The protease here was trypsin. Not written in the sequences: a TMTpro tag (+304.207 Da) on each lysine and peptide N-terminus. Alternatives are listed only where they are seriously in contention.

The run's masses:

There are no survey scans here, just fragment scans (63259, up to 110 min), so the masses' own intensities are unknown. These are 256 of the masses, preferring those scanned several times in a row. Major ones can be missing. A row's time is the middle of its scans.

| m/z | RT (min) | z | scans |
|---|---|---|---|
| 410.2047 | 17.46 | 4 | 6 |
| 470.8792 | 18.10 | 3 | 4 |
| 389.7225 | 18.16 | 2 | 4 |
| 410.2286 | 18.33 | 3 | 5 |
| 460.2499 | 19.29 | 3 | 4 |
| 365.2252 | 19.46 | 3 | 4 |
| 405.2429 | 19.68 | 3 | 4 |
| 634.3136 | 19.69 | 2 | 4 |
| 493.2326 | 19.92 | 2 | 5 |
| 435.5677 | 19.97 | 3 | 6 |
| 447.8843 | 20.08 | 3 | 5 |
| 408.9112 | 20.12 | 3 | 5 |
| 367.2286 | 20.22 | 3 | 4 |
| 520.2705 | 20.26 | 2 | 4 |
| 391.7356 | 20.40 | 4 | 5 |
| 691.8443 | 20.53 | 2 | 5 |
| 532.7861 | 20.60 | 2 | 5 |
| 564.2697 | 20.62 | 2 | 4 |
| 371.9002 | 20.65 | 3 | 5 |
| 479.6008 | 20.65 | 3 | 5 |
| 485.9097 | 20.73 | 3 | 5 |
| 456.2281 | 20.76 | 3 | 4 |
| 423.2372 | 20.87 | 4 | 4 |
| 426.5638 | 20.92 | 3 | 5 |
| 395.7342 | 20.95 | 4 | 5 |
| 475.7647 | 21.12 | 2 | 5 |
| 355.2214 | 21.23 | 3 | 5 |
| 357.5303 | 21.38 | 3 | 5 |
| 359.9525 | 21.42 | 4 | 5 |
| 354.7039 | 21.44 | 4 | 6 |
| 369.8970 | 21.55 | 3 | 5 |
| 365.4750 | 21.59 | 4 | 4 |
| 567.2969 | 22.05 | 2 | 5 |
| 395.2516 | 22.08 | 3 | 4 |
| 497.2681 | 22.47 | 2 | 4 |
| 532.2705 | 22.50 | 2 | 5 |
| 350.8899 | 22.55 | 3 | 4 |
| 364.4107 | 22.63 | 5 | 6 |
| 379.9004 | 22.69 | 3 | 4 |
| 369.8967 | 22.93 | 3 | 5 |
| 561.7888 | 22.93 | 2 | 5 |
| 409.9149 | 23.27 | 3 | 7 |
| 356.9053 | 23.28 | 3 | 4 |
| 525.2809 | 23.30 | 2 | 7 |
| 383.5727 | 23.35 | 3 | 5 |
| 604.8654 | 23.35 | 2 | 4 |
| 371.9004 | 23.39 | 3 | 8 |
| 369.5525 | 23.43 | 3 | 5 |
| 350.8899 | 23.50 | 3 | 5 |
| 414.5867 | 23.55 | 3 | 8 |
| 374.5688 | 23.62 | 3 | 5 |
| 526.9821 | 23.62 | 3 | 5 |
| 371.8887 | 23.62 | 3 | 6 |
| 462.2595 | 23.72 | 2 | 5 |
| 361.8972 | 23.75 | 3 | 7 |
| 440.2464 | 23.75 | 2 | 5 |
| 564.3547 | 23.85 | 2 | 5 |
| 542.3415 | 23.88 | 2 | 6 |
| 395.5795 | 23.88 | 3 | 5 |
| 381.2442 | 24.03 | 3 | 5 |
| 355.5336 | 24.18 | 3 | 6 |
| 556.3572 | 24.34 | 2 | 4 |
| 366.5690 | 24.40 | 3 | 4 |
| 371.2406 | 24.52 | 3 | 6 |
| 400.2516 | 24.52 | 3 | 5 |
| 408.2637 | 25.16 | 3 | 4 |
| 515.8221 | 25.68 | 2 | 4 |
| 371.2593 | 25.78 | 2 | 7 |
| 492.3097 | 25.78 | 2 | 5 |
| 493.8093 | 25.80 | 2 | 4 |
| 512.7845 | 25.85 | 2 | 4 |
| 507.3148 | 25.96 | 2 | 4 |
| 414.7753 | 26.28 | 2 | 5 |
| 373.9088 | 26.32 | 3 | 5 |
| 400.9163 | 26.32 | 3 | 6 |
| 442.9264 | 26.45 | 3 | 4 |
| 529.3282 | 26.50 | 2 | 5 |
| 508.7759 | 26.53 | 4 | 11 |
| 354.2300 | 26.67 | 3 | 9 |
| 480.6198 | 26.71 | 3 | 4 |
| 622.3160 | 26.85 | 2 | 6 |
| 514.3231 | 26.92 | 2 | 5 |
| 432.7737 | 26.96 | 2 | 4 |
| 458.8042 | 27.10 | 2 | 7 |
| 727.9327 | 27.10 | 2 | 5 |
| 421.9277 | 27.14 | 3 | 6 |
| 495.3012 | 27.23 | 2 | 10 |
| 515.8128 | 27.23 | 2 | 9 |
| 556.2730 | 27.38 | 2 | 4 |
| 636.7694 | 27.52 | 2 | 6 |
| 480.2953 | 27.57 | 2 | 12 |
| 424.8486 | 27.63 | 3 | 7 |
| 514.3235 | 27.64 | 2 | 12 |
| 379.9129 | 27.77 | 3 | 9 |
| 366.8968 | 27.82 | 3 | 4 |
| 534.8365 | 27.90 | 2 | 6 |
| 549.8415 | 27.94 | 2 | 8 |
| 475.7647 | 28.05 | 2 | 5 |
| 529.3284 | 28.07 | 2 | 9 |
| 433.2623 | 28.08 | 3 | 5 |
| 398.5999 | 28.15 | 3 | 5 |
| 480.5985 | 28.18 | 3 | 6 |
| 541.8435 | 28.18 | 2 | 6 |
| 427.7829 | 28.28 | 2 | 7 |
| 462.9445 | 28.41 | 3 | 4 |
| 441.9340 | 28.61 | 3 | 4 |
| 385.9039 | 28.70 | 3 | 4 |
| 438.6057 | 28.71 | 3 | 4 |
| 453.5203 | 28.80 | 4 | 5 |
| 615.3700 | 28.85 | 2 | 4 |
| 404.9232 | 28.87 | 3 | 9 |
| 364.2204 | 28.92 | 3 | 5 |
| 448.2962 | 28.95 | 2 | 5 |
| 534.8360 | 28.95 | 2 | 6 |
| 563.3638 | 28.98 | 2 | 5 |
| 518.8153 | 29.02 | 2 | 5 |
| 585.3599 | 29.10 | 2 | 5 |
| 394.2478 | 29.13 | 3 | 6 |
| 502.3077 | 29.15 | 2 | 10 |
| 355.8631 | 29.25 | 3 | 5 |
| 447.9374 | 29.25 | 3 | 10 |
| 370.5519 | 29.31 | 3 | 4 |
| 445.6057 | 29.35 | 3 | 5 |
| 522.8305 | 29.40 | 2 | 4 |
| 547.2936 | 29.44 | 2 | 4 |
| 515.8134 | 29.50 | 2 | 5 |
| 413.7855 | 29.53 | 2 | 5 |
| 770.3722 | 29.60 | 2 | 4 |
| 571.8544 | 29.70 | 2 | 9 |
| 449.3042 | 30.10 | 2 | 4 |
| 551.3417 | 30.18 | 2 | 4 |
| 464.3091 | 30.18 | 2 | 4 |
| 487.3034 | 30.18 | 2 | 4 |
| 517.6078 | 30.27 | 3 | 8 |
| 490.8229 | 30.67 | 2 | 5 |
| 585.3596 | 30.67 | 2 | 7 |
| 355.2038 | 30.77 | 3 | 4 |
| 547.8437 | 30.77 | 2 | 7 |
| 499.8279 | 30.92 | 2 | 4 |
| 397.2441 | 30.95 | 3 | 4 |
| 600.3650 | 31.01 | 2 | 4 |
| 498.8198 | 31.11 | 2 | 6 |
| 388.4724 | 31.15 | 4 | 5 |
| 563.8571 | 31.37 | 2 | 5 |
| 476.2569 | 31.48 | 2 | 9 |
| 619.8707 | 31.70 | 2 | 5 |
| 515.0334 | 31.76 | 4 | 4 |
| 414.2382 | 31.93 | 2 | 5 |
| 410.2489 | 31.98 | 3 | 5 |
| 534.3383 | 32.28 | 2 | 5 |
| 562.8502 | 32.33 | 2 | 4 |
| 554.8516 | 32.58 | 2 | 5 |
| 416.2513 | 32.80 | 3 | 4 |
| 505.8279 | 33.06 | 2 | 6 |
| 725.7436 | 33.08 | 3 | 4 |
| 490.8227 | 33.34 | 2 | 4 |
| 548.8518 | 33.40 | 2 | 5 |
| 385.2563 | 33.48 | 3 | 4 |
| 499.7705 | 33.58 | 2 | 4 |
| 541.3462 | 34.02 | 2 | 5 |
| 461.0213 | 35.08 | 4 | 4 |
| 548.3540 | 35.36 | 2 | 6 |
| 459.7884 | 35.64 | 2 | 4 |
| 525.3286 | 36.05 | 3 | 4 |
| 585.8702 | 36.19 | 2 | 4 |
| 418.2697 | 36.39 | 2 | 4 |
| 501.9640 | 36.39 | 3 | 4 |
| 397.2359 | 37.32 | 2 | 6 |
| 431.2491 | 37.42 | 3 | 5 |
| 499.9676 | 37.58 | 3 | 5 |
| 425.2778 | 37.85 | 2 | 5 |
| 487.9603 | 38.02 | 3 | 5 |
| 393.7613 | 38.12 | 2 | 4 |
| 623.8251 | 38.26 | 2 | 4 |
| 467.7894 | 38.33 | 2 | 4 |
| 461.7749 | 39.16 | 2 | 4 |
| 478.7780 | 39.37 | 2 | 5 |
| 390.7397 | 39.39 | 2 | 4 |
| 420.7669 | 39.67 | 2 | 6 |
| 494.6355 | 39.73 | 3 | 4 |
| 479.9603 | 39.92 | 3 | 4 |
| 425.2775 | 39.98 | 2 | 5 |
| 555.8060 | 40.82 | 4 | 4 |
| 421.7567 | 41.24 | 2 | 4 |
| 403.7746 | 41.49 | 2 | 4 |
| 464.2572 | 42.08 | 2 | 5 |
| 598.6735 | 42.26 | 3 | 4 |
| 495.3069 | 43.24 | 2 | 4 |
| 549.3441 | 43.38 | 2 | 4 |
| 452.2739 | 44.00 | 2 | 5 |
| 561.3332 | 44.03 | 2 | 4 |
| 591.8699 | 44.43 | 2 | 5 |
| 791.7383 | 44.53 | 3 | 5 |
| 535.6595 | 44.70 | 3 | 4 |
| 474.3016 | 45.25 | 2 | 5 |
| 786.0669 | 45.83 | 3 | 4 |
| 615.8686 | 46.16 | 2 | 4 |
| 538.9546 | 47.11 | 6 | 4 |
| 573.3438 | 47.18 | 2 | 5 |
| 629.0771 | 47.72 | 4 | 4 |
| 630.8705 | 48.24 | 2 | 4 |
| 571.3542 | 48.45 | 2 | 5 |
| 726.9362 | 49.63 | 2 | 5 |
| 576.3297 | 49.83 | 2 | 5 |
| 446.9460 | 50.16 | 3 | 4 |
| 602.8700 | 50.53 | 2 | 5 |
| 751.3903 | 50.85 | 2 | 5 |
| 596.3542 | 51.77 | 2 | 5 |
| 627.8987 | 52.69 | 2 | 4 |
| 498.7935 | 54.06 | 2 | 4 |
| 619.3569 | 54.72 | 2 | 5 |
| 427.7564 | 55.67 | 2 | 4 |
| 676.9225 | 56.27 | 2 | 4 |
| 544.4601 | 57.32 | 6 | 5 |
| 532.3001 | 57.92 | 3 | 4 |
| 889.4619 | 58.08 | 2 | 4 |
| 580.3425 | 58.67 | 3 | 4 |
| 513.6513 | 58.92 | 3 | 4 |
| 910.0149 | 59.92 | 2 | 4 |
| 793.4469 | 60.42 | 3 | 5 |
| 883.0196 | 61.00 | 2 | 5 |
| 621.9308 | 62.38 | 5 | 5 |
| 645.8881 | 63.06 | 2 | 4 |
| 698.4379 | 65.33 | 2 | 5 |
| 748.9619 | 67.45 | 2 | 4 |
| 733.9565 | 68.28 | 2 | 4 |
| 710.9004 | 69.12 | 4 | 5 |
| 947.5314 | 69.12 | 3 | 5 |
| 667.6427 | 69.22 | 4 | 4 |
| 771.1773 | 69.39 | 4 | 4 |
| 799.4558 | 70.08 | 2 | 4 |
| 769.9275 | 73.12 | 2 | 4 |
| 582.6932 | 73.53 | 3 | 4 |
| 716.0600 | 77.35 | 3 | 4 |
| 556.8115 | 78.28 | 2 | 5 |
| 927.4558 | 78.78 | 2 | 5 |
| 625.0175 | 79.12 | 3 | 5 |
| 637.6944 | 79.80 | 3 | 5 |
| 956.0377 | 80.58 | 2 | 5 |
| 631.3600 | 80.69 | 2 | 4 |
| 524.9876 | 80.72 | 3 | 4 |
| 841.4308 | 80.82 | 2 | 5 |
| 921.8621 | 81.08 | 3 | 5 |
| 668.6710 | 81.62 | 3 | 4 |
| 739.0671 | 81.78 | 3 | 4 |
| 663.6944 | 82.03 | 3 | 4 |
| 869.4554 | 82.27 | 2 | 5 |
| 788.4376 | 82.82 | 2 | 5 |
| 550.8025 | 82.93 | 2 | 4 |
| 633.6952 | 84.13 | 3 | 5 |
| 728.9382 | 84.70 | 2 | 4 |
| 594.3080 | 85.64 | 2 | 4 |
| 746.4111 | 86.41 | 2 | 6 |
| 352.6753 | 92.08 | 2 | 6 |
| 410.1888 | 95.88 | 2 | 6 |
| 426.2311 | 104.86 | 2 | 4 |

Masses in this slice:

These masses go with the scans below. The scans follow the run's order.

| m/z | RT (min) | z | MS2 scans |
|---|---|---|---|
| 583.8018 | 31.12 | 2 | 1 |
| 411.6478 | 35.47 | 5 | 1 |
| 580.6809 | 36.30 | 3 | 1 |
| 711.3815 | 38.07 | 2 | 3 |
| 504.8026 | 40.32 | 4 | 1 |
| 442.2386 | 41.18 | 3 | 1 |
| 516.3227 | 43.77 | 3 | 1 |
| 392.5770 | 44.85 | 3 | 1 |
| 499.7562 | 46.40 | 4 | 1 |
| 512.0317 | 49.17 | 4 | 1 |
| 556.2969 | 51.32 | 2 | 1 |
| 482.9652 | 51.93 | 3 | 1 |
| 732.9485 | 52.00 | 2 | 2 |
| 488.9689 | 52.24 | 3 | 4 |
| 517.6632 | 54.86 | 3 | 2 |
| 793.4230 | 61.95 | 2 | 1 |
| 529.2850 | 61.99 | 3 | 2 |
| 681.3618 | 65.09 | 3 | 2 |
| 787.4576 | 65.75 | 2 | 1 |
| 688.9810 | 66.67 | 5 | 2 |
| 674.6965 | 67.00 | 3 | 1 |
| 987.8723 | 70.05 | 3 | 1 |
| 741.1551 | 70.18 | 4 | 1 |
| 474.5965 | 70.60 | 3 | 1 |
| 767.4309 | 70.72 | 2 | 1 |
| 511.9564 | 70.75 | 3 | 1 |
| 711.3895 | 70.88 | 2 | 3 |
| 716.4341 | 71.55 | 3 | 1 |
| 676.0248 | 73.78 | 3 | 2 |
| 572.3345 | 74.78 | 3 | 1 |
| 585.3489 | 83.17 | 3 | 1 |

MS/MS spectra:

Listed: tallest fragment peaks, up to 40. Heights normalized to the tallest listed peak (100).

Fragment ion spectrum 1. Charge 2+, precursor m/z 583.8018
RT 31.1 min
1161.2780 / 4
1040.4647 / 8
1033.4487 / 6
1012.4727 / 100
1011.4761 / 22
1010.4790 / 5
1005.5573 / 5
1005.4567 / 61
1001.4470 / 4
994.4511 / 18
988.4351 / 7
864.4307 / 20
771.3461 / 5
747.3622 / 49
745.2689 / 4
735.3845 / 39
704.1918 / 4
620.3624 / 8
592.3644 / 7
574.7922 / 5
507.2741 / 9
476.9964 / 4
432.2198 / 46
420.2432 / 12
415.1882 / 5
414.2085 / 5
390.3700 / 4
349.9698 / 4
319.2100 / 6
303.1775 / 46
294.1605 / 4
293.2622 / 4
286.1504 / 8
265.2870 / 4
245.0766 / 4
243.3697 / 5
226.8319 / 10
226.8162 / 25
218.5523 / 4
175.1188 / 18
Identified fragments:
mz,ion
175.12,y1
303.18,y2
432.22,y3
747.36,y6
420.24,b1
507.27,b2
620.36,b3
735.38,b4
864.43,b5
286.15,y2-17
414.21,y3-18
592.36,a3
574.79,precursor-18^2
245.08,internal DE
Best candidate: DSLDEQR, 99%

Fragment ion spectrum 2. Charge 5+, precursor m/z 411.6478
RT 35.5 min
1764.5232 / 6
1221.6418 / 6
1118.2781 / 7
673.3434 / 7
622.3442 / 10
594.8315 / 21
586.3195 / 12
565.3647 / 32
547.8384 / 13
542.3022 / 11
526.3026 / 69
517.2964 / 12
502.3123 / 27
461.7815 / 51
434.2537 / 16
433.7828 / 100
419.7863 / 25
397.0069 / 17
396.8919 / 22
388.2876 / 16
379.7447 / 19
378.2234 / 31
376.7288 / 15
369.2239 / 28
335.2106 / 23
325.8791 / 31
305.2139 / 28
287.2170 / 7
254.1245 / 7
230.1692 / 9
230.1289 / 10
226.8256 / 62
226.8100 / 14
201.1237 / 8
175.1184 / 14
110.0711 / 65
Identified fragments:
mz,ion
175.12,y1
369.22,y3
376.73,y6^2
461.78,y8^2
526.30,y9^2
594.83,y10^2
396.89,y10^3
434.25,b1
433.78,b2^2
502.31,b3^2
335.21,b3^3
378.22,b4^3
622.34,y5-17
517.30,y9-18^2
586.32,y10-17^2
110.07,imm H
305.21,cleaved tag
Best candidate: EKHEVALNRPPR, 99%

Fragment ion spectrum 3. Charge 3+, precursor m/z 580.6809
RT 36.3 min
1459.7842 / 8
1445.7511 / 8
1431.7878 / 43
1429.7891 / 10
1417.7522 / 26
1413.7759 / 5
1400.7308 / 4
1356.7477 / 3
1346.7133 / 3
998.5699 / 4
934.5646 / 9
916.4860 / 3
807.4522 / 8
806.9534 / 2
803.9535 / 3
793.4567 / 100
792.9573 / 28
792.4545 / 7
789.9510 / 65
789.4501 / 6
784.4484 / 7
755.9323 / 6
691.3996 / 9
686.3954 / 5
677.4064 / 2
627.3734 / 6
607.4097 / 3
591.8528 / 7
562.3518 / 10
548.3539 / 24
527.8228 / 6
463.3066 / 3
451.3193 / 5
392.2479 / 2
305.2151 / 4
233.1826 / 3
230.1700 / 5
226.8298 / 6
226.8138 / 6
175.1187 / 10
Identified fragments:
mz,ion
175.12,y1
686.40,y6
916.49,y8
392.25,b1
463.31,b3^2
527.82,b4^2
591.85,b5^2
627.37,b6^2
691.40,b7^2
305.22,cleaved tag
Best candidate: SKTEQAQLAR, 90%

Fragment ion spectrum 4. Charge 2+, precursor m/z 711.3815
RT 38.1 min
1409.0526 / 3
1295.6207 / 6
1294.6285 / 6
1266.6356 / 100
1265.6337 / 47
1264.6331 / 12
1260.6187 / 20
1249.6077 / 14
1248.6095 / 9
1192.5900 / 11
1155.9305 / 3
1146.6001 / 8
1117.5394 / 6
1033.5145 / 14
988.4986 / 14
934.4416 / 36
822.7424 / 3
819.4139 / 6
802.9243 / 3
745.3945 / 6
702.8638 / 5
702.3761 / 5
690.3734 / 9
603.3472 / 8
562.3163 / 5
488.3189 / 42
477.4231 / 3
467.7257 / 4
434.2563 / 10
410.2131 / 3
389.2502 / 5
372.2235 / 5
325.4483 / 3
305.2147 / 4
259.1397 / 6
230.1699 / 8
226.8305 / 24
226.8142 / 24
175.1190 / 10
Identified fragments:
mz,ion
175.12,y1
389.25,y3
488.32,y4
603.35,y5
988.50,y8
434.26,b1
562.32,b2
690.37,b3
819.41,b4
934.44,b5
1033.51,b6
1146.60,b7
259.14,y2-17
372.22,y3-17
702.38,precursor-18^2
702.86,precursor-17^2
305.21,cleaved tag
Best candidate: EQQQ(deam)DVITR, 98%

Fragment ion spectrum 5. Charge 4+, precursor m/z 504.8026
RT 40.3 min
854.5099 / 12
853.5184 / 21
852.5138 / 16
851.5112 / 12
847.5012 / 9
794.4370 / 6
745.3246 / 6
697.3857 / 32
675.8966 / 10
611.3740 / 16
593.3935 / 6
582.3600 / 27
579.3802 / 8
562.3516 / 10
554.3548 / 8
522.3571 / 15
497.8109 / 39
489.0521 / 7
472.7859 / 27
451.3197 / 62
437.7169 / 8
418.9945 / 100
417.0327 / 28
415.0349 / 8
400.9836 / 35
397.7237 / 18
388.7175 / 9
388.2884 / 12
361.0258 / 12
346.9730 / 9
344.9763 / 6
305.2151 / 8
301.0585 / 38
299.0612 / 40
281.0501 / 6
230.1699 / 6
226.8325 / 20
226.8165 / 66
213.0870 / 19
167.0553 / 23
Identified fragments:
mz,ion
451.32,y1
579.38,y2
497.81,b3^2
554.35,b4^2
611.37,b5^2
675.90,b6^2
562.35,y2-17
305.22,cleaved tag
Best candidate: QKEINESQK, 99%

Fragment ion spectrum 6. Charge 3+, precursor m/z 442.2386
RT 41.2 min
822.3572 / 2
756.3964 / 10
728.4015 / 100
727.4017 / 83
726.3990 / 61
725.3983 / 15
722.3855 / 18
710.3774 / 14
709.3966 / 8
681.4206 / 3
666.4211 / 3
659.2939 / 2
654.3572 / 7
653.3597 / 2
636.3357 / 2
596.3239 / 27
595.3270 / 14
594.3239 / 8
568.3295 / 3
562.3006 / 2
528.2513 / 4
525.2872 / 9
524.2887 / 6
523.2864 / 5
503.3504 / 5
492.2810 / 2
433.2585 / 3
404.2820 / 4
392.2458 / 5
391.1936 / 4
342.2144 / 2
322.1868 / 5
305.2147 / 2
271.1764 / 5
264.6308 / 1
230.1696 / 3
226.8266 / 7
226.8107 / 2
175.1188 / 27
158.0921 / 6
Identified fragments:
mz,ion
175.12,y1
391.19,y3
528.25,y4
264.63,y4^2
659.29,y5
822.36,y6
404.28,b1
503.35,b2
666.42,b3
158.09,y1-17
305.21,cleaved tag
Best candidate: VVYMHSER, 90%

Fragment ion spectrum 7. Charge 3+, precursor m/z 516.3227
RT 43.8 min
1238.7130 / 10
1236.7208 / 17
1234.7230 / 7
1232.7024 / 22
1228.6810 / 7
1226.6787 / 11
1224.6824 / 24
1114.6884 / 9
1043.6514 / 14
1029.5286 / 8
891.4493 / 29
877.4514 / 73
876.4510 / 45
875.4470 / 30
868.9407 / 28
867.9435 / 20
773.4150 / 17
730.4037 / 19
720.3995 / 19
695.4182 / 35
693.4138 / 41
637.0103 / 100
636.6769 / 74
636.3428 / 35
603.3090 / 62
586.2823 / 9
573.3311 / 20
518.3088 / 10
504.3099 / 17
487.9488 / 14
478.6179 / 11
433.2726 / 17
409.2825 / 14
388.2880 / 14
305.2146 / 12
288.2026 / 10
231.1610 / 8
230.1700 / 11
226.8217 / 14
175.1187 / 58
Identified fragments:
mz,ion
175.12,y1
409.28,y4^2
1043.65,y6
1114.69,y7
433.27,b1
504.31,b2
730.40,b4
305.21,cleaved tag
Best candidate: QAPEIPKR, 90%

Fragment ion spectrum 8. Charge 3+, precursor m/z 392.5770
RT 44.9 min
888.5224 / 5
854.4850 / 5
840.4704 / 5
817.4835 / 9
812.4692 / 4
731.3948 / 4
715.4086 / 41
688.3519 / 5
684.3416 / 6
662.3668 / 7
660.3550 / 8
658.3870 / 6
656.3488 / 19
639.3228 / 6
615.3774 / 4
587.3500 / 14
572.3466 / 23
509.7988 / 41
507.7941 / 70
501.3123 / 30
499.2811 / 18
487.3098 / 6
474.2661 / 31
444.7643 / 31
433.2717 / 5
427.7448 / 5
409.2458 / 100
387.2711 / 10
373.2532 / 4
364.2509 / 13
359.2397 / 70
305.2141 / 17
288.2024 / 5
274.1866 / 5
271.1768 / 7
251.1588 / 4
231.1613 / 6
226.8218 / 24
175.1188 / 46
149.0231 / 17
Identified fragments:
mz,ion
175.12,y1
288.20,y2
359.24,y3
474.27,y4
587.35,y5
658.39,y6
715.41,y7
231.16,b1^2
817.48,b5
409.25,b5^2
888.52,b6
444.76,b6^2
271.18,y2-17
251.16,b2-17^2
572.35,b3-17
305.21,cleaved tag
Best candidate: RGALDALR, 99%

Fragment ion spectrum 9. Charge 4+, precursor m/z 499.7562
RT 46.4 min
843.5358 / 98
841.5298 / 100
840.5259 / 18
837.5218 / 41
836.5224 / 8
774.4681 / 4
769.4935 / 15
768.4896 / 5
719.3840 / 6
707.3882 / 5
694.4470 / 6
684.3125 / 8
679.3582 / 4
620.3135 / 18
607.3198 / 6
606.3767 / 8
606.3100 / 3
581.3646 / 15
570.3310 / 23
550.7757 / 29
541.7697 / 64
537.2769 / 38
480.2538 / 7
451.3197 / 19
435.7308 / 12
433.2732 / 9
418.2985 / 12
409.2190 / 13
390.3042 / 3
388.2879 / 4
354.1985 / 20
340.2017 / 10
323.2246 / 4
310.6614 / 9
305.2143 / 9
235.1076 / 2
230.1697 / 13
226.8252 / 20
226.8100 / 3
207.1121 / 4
Identified fragments:
mz,ion
409.22,y3
480.25,y4
537.28,y5
684.31,y6
433.27,b1
570.33,b2
707.39,b3
354.20,b3^2
435.73,b4^2
550.78,b6^2
607.32,b7^2
620.31,y6-64
719.38,y7-64
541.77,b6-18^2
305.21,cleaved tag
Best candidate: QHHYETIVM(ox)GASFR, 99%

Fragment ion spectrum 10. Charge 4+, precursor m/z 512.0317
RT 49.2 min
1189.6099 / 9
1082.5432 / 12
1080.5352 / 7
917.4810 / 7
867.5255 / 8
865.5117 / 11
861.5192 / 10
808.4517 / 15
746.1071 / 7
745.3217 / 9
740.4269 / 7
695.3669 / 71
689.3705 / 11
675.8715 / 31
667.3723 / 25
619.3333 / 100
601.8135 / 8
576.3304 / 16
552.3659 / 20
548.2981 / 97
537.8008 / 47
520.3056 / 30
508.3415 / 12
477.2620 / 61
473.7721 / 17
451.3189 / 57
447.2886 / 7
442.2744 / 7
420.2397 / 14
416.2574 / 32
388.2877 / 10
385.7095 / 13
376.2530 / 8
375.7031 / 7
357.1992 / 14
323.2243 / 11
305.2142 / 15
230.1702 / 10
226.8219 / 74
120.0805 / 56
Identified fragments:
mz,ion
451.32,y1
416.26,y4^2
473.77,y5^2
537.80,y6^2
619.33,y7^2
675.87,y8^2
420.24,b1
477.26,b2
548.30,b3
695.37,b4
808.45,b5
1082.54,b7-17
520.31,a3
667.37,a4
120.08,imm F
305.21,cleaved tag
Best candidate: DGAFLYQDSHRK, 99%

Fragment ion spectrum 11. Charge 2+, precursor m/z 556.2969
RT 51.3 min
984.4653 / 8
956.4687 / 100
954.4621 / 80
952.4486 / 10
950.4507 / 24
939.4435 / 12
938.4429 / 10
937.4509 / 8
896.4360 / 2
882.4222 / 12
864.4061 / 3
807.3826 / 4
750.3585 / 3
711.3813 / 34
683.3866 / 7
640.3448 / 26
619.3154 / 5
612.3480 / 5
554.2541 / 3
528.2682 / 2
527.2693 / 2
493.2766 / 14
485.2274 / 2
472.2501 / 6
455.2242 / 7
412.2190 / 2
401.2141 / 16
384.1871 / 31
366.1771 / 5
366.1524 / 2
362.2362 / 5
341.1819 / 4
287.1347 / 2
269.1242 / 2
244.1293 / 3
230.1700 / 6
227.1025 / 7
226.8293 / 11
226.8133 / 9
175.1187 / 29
Identified fragments:
mz,ion
175.12,y1
401.21,y3
472.25,y4
619.32,y5
750.36,y6
362.24,b1
493.28,b2
640.34,b3
711.38,b4
287.13,y2-17
384.19,y3-17
455.22,y4-17
612.35,a3
683.39,a4
Best candidate: GMFAPER, 99%

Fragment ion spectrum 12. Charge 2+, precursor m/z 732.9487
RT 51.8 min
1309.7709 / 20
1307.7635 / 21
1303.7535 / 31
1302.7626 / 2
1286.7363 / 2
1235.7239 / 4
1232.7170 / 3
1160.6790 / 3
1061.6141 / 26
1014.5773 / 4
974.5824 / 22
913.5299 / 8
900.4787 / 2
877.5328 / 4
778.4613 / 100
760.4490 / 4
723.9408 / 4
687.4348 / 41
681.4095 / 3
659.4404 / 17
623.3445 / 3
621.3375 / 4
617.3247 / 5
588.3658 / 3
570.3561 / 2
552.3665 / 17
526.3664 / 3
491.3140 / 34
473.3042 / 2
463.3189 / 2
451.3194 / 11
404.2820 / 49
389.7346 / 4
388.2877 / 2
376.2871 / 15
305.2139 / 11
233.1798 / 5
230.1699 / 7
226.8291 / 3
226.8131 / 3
Identified fragments:
mz,ion
451.32,y1
552.37,y2
681.41,y3
778.46,y4
389.73,y4^2
877.53,y5
974.58,y6
1061.61,y7
404.28,b1
491.31,b2
588.37,b3
687.43,b4
913.53,b6
1014.58,b7
760.45,y4-18
473.30,b2-18
570.36,b3-18
376.29,a1
463.32,a2
659.44,a4
723.94,precursor-18^2
305.21,cleaved tag
Best candidate: VSPVPETK, 99%

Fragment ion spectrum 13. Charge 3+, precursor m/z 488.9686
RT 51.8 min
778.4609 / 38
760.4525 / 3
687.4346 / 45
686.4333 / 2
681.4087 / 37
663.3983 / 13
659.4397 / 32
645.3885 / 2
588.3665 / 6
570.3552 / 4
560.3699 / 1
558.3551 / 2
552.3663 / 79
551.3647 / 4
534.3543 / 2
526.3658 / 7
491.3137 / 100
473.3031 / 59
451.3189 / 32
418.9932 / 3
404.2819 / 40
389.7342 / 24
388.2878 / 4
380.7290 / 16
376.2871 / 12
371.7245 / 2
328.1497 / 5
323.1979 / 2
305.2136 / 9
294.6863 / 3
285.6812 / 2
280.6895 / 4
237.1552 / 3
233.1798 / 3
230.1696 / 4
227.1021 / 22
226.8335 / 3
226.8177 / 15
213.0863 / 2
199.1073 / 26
The same neutral mass as scan 12, at another charge and at about the same time. Shared peaks include that scan's b2, b3, b4, y1, y2, y3, y4 and y4^2.
Identified fragments:
mz,ion
451.32,y1
552.37,y2
681.41,y3
778.46,y4
389.73,y4^2
404.28,b1
491.31,b2
588.37,b3
687.43,b4
534.35,y2-18
663.40,y3-18
760.45,y4-18
380.73,y4-18^2
473.30,b2-18
570.36,b3-18
376.29,a1
560.37,a3
659.44,a4
199.11,internal PE-28
227.10,internal PE
328.15,internal PET
305.21,cleaved tag
Best candidate: VSPVPETK, 99%

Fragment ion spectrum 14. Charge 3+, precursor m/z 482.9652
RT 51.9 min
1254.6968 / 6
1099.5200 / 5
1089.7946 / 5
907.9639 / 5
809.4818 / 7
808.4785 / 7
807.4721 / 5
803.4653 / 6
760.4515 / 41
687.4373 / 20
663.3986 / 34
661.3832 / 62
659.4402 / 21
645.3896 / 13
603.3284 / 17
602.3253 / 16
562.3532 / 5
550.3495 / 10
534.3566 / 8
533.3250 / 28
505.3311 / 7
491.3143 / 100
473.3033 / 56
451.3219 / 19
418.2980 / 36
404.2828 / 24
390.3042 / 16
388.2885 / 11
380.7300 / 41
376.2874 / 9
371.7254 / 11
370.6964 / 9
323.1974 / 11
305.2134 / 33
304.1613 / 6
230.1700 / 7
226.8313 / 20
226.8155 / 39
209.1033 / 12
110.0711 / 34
Compared with scan 12, this peptide measures about 18.01 Da lighter. The peaks in common include scan 12's b1, b2, b4 and y1. Moved by the same mass, divided by the ion's charge: that scan's y2 to 534.36, y3 to 663.40, y4 to 760.45, y4^2 to 380.73.
Identified fragments:
mz,ion
451.32,y1
534.36,y2
663.40,y3
760.45,y4
380.73,y4^2
404.28,b1
491.31,b2
687.44,b4
645.39,y3-18
323.20,y3-18^2
371.73,y4-18^2
473.30,b2-18
376.29,a1
659.44,a4
305.21,cleaved tag
Best candidate: VSPVPET(-h2o)K, 80%; else VSPVPE(-h2o)TK, 10%

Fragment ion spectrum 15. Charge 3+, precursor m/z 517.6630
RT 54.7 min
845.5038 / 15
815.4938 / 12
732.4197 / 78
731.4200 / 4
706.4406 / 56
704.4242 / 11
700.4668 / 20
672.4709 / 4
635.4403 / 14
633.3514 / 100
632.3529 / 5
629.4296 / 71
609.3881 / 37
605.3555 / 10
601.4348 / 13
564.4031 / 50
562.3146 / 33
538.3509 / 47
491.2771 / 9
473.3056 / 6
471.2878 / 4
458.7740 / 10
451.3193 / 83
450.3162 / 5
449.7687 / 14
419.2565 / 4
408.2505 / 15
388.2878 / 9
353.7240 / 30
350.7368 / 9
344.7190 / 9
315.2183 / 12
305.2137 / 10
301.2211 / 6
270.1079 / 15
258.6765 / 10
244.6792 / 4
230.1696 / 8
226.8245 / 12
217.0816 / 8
Identified fragments:
mz,ion
451.32,y1
564.40,y2
635.44,y3
419.26,b1
732.42,b4
845.50,b5
704.42,a4
305.21,cleaved tag
Best candidate: NEAILAALK, 90%
Looks chimeric with: GEAAVLPASK (3+, m/z 517.65): b2 491.28, y2 538.35, b3 562.31, y3 609.39, b4 633.35, y4 706.44

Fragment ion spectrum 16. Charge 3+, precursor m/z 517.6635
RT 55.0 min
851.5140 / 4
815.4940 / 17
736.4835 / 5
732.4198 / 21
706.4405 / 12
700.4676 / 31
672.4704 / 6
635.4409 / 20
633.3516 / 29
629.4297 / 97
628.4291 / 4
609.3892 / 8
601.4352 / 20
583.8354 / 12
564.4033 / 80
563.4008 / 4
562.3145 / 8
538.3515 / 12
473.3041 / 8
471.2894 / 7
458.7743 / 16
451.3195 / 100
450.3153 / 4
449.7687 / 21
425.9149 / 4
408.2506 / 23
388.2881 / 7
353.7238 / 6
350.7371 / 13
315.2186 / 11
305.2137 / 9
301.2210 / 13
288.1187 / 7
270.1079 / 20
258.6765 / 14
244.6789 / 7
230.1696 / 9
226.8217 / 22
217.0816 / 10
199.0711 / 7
The same precursor as scan 15 and at about the same time. Recurring here: scan 15's b4, y1, y2 and y3.
Identified fragments:
mz,ion
451.32,y1
564.40,y2
635.44,y3
732.42,b4
305.21,cleaved tag
Best candidate: NEAILAALK, 70%; else another sequence or form, 30%
Looks chimeric with: GEAAVLPASK (3+, m/z 517.65): y2 538.35, b3 562.31, y3 609.39, b4 633.35, y4 706.44

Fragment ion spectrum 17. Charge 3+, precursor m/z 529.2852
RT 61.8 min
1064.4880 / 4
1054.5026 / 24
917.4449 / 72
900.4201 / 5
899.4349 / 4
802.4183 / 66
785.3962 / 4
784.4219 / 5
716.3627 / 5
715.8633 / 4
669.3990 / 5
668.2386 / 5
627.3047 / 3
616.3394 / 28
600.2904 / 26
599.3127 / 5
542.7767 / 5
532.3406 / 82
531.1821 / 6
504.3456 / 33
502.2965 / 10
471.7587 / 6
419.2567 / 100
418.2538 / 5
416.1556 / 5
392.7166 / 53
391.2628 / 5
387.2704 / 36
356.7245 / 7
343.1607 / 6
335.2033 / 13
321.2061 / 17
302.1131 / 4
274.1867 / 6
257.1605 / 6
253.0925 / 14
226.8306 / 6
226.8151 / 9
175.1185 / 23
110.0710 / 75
Identified fragments:
mz,ion
175.12,y1
274.19,y2
387.27,y3
502.30,y4
616.34,y5
802.42,y6
917.44,y7
1054.50,y8
419.26,b1
532.34,b2
669.40,b3
335.20,b3^2
784.42,b4
392.72,b4^2
542.78,b6^2
600.29,b7^2
257.16,y2-17
599.31,y5-17
785.40,y6-17
899.43,y7-18
900.42,y7-17
391.26,a1
504.35,a2
253.09,internal HD
302.11,internal DW
343.16,internal NDL
416.16,internal DWN
531.18,internal DWND
110.07,imm H
Best candidate: NIHDWNDLVR, 99%

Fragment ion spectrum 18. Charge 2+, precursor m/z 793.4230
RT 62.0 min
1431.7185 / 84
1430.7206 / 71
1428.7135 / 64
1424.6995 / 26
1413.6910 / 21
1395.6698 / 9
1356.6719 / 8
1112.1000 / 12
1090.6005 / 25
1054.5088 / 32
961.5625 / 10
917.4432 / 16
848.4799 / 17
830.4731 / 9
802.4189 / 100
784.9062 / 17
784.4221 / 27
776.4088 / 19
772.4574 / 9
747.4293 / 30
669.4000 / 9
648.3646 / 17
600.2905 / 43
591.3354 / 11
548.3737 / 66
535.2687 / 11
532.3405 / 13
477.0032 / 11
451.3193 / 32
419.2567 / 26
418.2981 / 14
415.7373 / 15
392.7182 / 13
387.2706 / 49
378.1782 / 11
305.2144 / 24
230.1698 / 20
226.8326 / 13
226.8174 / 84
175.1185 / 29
The same neutral mass as scan 17, at another charge and at about the same time. The peaks in common include scan 17's b3, b4, b7^2, y1, y3, y6, y7 and y8.
Identified fragments:
mz,ion
175.12,y1
387.27,y3
802.42,y6
917.44,y7
1054.51,y8
419.26,b1
532.34,b2
669.40,b3
784.42,b4
600.29,b7^2
784.91,precursor-17^2
305.21,cleaved tag
Best candidate: NIHDWNDLVR, 99%

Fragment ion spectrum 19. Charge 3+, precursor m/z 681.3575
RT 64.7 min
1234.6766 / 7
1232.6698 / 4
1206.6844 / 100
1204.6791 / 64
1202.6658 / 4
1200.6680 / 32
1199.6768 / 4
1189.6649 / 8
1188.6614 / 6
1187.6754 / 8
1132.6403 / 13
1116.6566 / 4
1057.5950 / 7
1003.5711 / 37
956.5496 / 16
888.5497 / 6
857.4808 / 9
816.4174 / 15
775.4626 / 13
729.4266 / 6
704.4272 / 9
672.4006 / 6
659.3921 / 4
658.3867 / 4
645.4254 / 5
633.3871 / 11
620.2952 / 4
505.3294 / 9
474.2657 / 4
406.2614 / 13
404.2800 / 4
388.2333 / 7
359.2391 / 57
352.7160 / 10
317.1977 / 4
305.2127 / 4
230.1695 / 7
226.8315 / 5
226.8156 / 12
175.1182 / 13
Identified fragments:
mz,ion
175.12,y1
620.30,y6
816.42,y8
404.28,b1
645.43,b3
305.21,cleaved tag
Best candidate: VLQEGTFM(ox)PVGATESR, 90%
Looks chimeric with: TVQAALDIAR (2+, m/z 681.41): y3 359.24, y4 474.27, b2 505.33, b3 633.39, y6 658.39, b4 704.43, y7 729.43, b5 775.46, y8 857.48, b6 888.55, y9 956.55, b7 1003.57, b8 1116.66

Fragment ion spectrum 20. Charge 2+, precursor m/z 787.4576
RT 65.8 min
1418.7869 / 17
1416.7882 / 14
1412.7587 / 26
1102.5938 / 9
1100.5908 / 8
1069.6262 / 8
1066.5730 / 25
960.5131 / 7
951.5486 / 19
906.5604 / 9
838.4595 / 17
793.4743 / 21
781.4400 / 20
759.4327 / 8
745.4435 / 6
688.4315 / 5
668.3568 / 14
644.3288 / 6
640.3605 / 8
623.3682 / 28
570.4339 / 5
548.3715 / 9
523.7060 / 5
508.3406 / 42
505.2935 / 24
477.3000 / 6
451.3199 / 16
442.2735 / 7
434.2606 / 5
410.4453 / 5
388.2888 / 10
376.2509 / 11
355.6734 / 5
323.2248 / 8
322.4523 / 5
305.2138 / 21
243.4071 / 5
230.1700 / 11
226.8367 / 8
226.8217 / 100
Identified fragments:
mz,ion
451.32,y1
508.34,y2
623.37,y3
793.47,y5
906.56,y6
1069.63,y7
376.25,b1
505.29,b2
668.36,b3
781.44,b4
838.46,b5
951.55,b6
1066.57,b7
477.30,a2
640.36,a3
305.21,cleaved tag
Best candidate: AEYLGLN(deam)GK, 99%

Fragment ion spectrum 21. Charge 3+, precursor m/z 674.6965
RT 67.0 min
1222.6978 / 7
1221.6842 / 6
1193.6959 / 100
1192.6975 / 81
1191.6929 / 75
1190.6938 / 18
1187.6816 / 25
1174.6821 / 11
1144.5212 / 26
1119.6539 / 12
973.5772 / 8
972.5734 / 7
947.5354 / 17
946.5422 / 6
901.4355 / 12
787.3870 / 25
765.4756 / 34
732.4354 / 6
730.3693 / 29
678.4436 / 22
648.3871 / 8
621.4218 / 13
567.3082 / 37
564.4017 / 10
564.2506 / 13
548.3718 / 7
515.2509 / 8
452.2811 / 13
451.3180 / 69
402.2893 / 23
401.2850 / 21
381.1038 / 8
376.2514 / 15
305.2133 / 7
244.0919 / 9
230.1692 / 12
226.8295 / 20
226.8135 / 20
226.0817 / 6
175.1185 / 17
Identified fragments:
mz,ion
451.32,y1
564.40,y2
621.42,y3
678.44,y4
765.48,y5
452.28,b1
567.31,b2
730.37,b3
787.39,b4
901.44,b5
1144.52,b7
305.21,cleaved tag
Best candidate: FDYGNQDISGGIK, 99%

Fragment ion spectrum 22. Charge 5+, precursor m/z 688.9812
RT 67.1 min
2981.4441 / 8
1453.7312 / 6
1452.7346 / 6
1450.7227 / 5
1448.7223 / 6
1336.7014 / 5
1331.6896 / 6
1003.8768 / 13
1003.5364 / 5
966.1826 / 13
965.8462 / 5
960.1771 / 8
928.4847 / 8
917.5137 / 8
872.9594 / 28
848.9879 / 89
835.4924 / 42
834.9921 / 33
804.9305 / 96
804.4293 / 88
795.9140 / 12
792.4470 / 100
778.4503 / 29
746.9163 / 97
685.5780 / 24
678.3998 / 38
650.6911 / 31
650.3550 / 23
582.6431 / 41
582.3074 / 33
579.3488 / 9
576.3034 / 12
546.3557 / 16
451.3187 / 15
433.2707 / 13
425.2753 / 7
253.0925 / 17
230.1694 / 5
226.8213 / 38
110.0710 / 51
Identified fragments:
mz,ion
425.28,y4^2
746.92,y10^2
804.43,y11^2
872.96,y12^2
582.31,y12^3
965.85,y22^3
433.27,b1
546.36,b2
579.35,b7^2
678.40,b9^2
792.45,b11^2
848.99,b12^2
917.51,b13^2
650.36,b14^3
1003.54,b15^2
795.91,y11-17^2
685.58,precursor-17^5
253.09,internal HN(deam)
110.07,imm H
582.64,y12^3 13C
650.69,b14^3 13C
804.93,y11^2 13C
966.18,y22^3 13C
Best candidate: QILENVRPTPMIHN(deam)GLTNEEKIER, 85%; else another sequence or form, 15%

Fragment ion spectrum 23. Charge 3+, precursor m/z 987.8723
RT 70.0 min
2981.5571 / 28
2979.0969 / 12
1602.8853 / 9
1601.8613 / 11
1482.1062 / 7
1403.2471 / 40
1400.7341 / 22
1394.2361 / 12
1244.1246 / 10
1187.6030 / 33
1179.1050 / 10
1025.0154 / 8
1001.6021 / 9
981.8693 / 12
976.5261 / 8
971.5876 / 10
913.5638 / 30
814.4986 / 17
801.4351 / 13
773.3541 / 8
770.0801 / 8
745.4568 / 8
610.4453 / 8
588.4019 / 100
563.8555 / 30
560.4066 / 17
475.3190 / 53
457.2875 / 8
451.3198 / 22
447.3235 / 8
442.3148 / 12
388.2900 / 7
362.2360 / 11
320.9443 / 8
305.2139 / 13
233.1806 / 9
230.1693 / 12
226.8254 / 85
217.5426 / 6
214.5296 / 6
Identified fragments:
mz,ion
451.32,y1
442.31,y2^2
563.86,y4^2
1601.86,y9
801.44,y9^2
1025.02,y13^2
1187.60,y16^2
362.24,b1
475.32,b2
588.40,b3
814.50,b5
913.56,b6
1400.73,b11-17
447.32,a2
560.41,a3
981.87,precursor-18^3
305.21,cleaved tag
Best candidate: GLLPEVSMTQGSESDNEKK, 99%

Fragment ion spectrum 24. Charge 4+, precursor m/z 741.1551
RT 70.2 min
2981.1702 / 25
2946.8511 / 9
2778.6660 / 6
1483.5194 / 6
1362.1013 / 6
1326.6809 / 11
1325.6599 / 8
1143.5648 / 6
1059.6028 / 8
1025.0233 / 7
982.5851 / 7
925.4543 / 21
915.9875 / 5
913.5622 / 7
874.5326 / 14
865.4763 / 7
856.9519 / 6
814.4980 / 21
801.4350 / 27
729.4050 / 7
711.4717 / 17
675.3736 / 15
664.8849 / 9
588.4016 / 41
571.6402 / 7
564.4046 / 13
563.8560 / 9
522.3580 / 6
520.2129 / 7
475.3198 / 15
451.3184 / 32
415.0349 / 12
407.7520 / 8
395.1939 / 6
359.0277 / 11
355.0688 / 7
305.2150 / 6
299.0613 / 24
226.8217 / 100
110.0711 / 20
The same neutral mass as scan 23, in a different charge state and at about the same time. The peaks in common include scan 23's b2, b3, b5, b6, y1, y4^2, y9^2 and y13^2.
Identified fragments:
mz,ion
451.32,y1
563.86,y4^2
664.88,y6^2
729.41,y7^2
801.44,y9^2
915.99,y11^2
1025.02,y13^2
475.32,b2
588.40,b3
814.50,b5
913.56,b6
856.95,y10-17^2
982.59,b7-18
305.22,cleaved tag
Best candidate: GLLPEVSMTQGSESDNEKK, 99%

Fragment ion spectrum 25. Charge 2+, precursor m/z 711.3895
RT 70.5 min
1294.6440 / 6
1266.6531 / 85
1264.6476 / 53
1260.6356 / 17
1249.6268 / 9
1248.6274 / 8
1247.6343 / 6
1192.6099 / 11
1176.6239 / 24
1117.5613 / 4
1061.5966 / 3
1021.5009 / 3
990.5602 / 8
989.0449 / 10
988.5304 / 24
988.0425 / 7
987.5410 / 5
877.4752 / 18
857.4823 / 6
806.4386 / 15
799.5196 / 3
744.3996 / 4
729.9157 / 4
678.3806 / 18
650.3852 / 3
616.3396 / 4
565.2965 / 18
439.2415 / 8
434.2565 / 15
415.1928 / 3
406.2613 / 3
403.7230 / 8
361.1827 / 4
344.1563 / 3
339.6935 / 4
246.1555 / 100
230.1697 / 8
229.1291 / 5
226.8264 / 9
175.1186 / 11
Identified fragments:
mz,ion
175.12,y1
246.16,y2
361.18,y3
616.34,y6
744.40,y7
857.48,y8
988.53,y9
434.26,b1
565.30,b2
678.38,b3
806.44,b4
877.48,b5
990.56,b6
1061.60,b7
1176.62,b8
229.13,y2-17
344.16,y3-17
415.19,y4-17
406.26,a1
650.39,a3
Best candidate: EMIQALADAR, 99%

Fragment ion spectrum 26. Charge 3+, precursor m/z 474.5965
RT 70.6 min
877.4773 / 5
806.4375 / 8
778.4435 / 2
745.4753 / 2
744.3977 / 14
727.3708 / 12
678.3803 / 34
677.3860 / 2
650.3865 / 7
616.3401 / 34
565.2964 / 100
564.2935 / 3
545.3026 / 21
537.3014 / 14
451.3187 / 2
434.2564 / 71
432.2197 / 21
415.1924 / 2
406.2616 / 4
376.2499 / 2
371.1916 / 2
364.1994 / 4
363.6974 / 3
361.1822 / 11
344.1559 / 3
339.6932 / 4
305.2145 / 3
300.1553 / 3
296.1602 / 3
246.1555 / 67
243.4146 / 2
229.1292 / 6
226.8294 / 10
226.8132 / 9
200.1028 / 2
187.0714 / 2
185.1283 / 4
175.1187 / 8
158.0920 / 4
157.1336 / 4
Same neutral mass as scan 25, in a different charge state and at about the same time. Recurring here: scan 25's b3, b4, b5, y1, y2, y3, y6 and y7.
Identified fragments:
mz,ion
175.12,y1
246.16,y2
361.18,y3
432.22,y4
545.30,y5
616.34,y6
744.40,y7
434.26,b1
565.30,b2
678.38,b3
806.44,b4
877.48,b5
158.09,y1-17
229.13,y2-17
344.16,y3-17
415.19,y4-17
727.37,y7-17
363.70,y7-18^2
406.26,a1
537.30,a2
650.39,a3
778.44,a4
157.13,internal AL-28
185.13,internal AL
187.07,internal AD
200.10,internal QA
300.16,internal LAD
371.19,internal ALAD
305.21,cleaved tag
Best candidate: EMIQALADAR, 99%

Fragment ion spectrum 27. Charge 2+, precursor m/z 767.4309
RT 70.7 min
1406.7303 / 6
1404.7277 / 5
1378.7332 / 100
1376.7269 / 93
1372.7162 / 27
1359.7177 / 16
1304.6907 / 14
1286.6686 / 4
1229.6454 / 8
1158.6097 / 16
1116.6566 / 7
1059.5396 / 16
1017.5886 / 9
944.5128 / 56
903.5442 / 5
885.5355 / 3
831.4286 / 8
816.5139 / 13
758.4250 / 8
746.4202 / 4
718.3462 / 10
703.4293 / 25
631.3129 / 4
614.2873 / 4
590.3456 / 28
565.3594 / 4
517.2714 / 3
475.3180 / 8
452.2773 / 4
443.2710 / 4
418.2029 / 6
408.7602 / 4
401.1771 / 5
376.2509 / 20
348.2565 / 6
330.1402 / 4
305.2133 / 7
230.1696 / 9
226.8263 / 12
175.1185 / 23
Identified fragments:
mz,ion
175.12,y1
418.20,y4
517.27,y5
631.31,y6
718.35,y7
831.43,y8
944.51,y9
1059.54,y10
1158.61,y11
376.25,b1
475.32,b2
590.35,b3
703.43,b4
816.51,b5
903.54,b6
1017.59,b7
1116.66,b8
330.14,y3-17
401.18,y4-17
614.29,y6-17
885.54,b6-18
348.26,a1
758.43,precursor-18^2
305.21,cleaved tag
Best candidate: AVDLISNVAGDR, 99%

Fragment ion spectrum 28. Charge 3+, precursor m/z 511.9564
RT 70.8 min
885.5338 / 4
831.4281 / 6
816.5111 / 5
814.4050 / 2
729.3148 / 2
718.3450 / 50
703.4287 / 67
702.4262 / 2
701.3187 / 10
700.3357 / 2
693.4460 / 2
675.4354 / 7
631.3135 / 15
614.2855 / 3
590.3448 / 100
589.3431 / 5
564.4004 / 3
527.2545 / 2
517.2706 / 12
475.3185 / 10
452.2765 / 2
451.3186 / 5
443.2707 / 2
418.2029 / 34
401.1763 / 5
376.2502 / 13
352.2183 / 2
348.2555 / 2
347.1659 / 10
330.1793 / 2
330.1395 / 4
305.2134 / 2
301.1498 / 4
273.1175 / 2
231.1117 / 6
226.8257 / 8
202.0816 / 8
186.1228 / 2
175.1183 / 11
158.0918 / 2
Same neutral mass as scan 27, in a different charge state and at about the same time. Recurring here: that scan's b4, b5, y1, y4, y5, y6, y7 and y8.
Identified fragments:
mz,ion
175.12,y1
347.17,y3
418.20,y4
517.27,y5
631.31,y6
718.35,y7
831.43,y8
376.25,b1
475.32,b2
590.34,b3
703.43,b4
816.51,b5
158.09,y1-17
273.12,y2-17
330.14,y3-17
401.18,y4-17
614.29,y6-17
700.34,y7-18
701.32,y7-17
814.41,y8-17
885.53,b6-18
348.26,a1
675.44,a4
202.08,internal SN
301.15,internal SNV
305.21,cleaved tag
Best candidate: AVDLISNVAGDR, 99%

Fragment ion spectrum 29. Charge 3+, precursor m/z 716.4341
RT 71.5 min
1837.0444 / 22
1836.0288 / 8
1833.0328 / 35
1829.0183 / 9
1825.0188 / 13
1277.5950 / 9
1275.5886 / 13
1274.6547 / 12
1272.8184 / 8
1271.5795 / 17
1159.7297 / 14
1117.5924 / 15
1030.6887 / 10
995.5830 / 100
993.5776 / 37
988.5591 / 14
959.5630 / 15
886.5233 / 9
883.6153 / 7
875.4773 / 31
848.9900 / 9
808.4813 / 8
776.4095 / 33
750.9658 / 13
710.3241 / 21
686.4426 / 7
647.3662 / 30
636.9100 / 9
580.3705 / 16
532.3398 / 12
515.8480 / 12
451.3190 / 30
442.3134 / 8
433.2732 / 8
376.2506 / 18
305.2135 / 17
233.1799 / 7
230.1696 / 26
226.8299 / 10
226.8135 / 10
Identified fragments:
mz,ion
451.32,y1
883.62,y2
442.31,y2^2
1030.69,y3
515.85,y3^2
1159.73,y4
580.37,y4^2
1272.82,y5
636.91,y5^2
686.44,y6^2
750.97,y7^2
808.48,y8^2
886.52,y10^2
376.25,b1
433.27,b2
532.34,b3
647.37,b4
776.41,b5
875.48,b6
988.56,b7
848.99,b10^2
305.21,cleaved tag
Best candidate: AGVDEVIEFKK, 99%

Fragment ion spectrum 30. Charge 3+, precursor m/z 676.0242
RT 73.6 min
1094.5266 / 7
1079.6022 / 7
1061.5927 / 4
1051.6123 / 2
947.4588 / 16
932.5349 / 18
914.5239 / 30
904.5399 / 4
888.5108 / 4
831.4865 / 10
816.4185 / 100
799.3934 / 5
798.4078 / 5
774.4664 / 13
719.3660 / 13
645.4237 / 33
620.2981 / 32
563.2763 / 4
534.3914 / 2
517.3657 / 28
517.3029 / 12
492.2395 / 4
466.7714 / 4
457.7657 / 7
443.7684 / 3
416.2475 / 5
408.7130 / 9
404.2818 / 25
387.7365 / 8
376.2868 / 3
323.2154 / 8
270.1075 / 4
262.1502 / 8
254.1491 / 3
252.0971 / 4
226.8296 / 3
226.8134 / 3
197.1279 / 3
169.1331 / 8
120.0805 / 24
Relative to scan 19, the neutral mass is about 16.00 Da lighter. Recurring here: scan 19's b1, b3, y6 and y8.
Identified fragments:
mz,ion
262.15,y2
492.24,y4
563.28,y5
620.30,y6
719.37,y7
816.42,y8
408.71,y8^2
947.46,y9
1094.53,y10
404.28,b1
517.37,b2
645.42,b3
774.47,b4
831.49,b5
932.53,b6
1079.60,b7
798.41,y8-18
799.39,y8-17
914.52,b6-18
1061.59,b7-18
376.29,a1
904.54,a6
1051.61,a7
169.13,internal PV-28
197.13,internal PV
254.15,internal PVG
120.08,imm F
Best candidate: VLQEGTFMPVGATESR, 99%

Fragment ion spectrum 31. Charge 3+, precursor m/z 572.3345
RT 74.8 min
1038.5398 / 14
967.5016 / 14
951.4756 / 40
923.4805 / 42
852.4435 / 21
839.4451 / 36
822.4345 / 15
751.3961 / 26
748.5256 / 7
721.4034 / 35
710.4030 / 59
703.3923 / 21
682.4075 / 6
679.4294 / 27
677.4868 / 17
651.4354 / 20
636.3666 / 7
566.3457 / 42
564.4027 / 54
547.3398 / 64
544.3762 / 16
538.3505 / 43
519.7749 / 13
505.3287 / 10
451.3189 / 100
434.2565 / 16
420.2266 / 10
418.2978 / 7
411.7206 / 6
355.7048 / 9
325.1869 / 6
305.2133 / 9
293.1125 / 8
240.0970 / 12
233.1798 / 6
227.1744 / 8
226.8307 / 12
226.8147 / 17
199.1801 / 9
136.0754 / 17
Identified fragments:
mz,ion
451.32,y1
538.35,y2
651.44,y3
505.33,b2
636.37,b3
751.40,b4
822.43,b5
951.48,b6
923.48,a6
305.21,cleaved tag
Best candidate: SLMDAEIISK, 98%
Looks chimeric with: ELYEQALLK (3+, m/z 572.35): b2 547.34, y2 564.40, y3 677.49, b3 710.40, y4 748.53, b4 839.45, b5 967.50, b6 1038.54

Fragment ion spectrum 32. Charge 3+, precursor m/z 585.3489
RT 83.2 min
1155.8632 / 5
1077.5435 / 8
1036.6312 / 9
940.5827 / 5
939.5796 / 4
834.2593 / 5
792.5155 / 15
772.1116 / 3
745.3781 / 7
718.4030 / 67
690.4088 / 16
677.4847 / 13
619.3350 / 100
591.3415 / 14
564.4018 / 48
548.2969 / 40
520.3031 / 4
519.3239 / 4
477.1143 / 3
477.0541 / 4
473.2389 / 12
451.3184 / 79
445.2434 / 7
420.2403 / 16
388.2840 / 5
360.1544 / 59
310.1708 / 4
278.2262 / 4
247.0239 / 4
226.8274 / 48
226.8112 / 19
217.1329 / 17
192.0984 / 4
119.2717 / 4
Identified fragments:
mz,ion
451.32,y1
564.40,y2
677.48,y3
792.52,y4
939.58,y5
1036.63,y6
420.24,b1
548.30,b2
619.34,b3
718.40,b4
1077.54,b7
520.30,a2
591.34,a3
690.41,a4
360.15,internal PFD
473.24,internal PFDL
Best candidate: DQAVPFDLIK, 99%

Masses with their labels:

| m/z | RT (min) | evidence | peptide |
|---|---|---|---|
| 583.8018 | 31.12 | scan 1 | DSLDEQR |
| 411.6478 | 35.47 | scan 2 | EKHEVALNRPPR |
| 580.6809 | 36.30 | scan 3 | SKTEQAQLAR |
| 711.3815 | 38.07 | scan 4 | EQQQ(deam)DVITR |
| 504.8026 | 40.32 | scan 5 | QKEINESQK |
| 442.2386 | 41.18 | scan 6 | VVYMHSER |
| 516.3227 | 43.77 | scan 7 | QAPEIPKR |
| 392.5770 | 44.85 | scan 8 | RGALDALR |
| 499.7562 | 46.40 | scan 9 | QHHYETIVM(ox)GASFR |
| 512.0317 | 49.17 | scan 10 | DGAFLYQDSHRK |
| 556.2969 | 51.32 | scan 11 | GMFAPER |
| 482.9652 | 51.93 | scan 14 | VSPVPET(-h2o)K (site uncertain) |
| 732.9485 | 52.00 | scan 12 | VSPVPETK |
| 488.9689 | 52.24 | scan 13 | VSPVPETK |
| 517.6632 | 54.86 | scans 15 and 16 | NEAILAALK |
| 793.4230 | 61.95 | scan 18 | NIHDWNDLVR |
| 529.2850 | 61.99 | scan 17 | NIHDWNDLVR |
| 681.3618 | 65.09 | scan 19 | VLQEGTFM(ox)PVGATESR |
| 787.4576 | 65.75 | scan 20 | AEYLGLN(deam)GK |
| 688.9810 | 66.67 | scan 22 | QILENVRPTPMIHN(deam)GLTNEEKIER |
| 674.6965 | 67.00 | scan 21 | FDYGNQDISGGIK |
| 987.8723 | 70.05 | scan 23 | GLLPEVSMTQGSESDNEKK |
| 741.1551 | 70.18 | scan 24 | GLLPEVSMTQGSESDNEKK |
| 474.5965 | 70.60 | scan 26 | EMIQALADAR |
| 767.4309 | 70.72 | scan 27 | AVDLISNVAGDR |
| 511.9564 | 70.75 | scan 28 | AVDLISNVAGDR |
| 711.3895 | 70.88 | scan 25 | EMIQALADAR |
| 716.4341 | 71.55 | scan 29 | AGVDEVIEFKK |
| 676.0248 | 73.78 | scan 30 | VLQEGTFMPVGATESR |
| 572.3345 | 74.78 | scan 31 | SLMDAEIISK |
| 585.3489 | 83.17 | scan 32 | DQAVPFDLIK |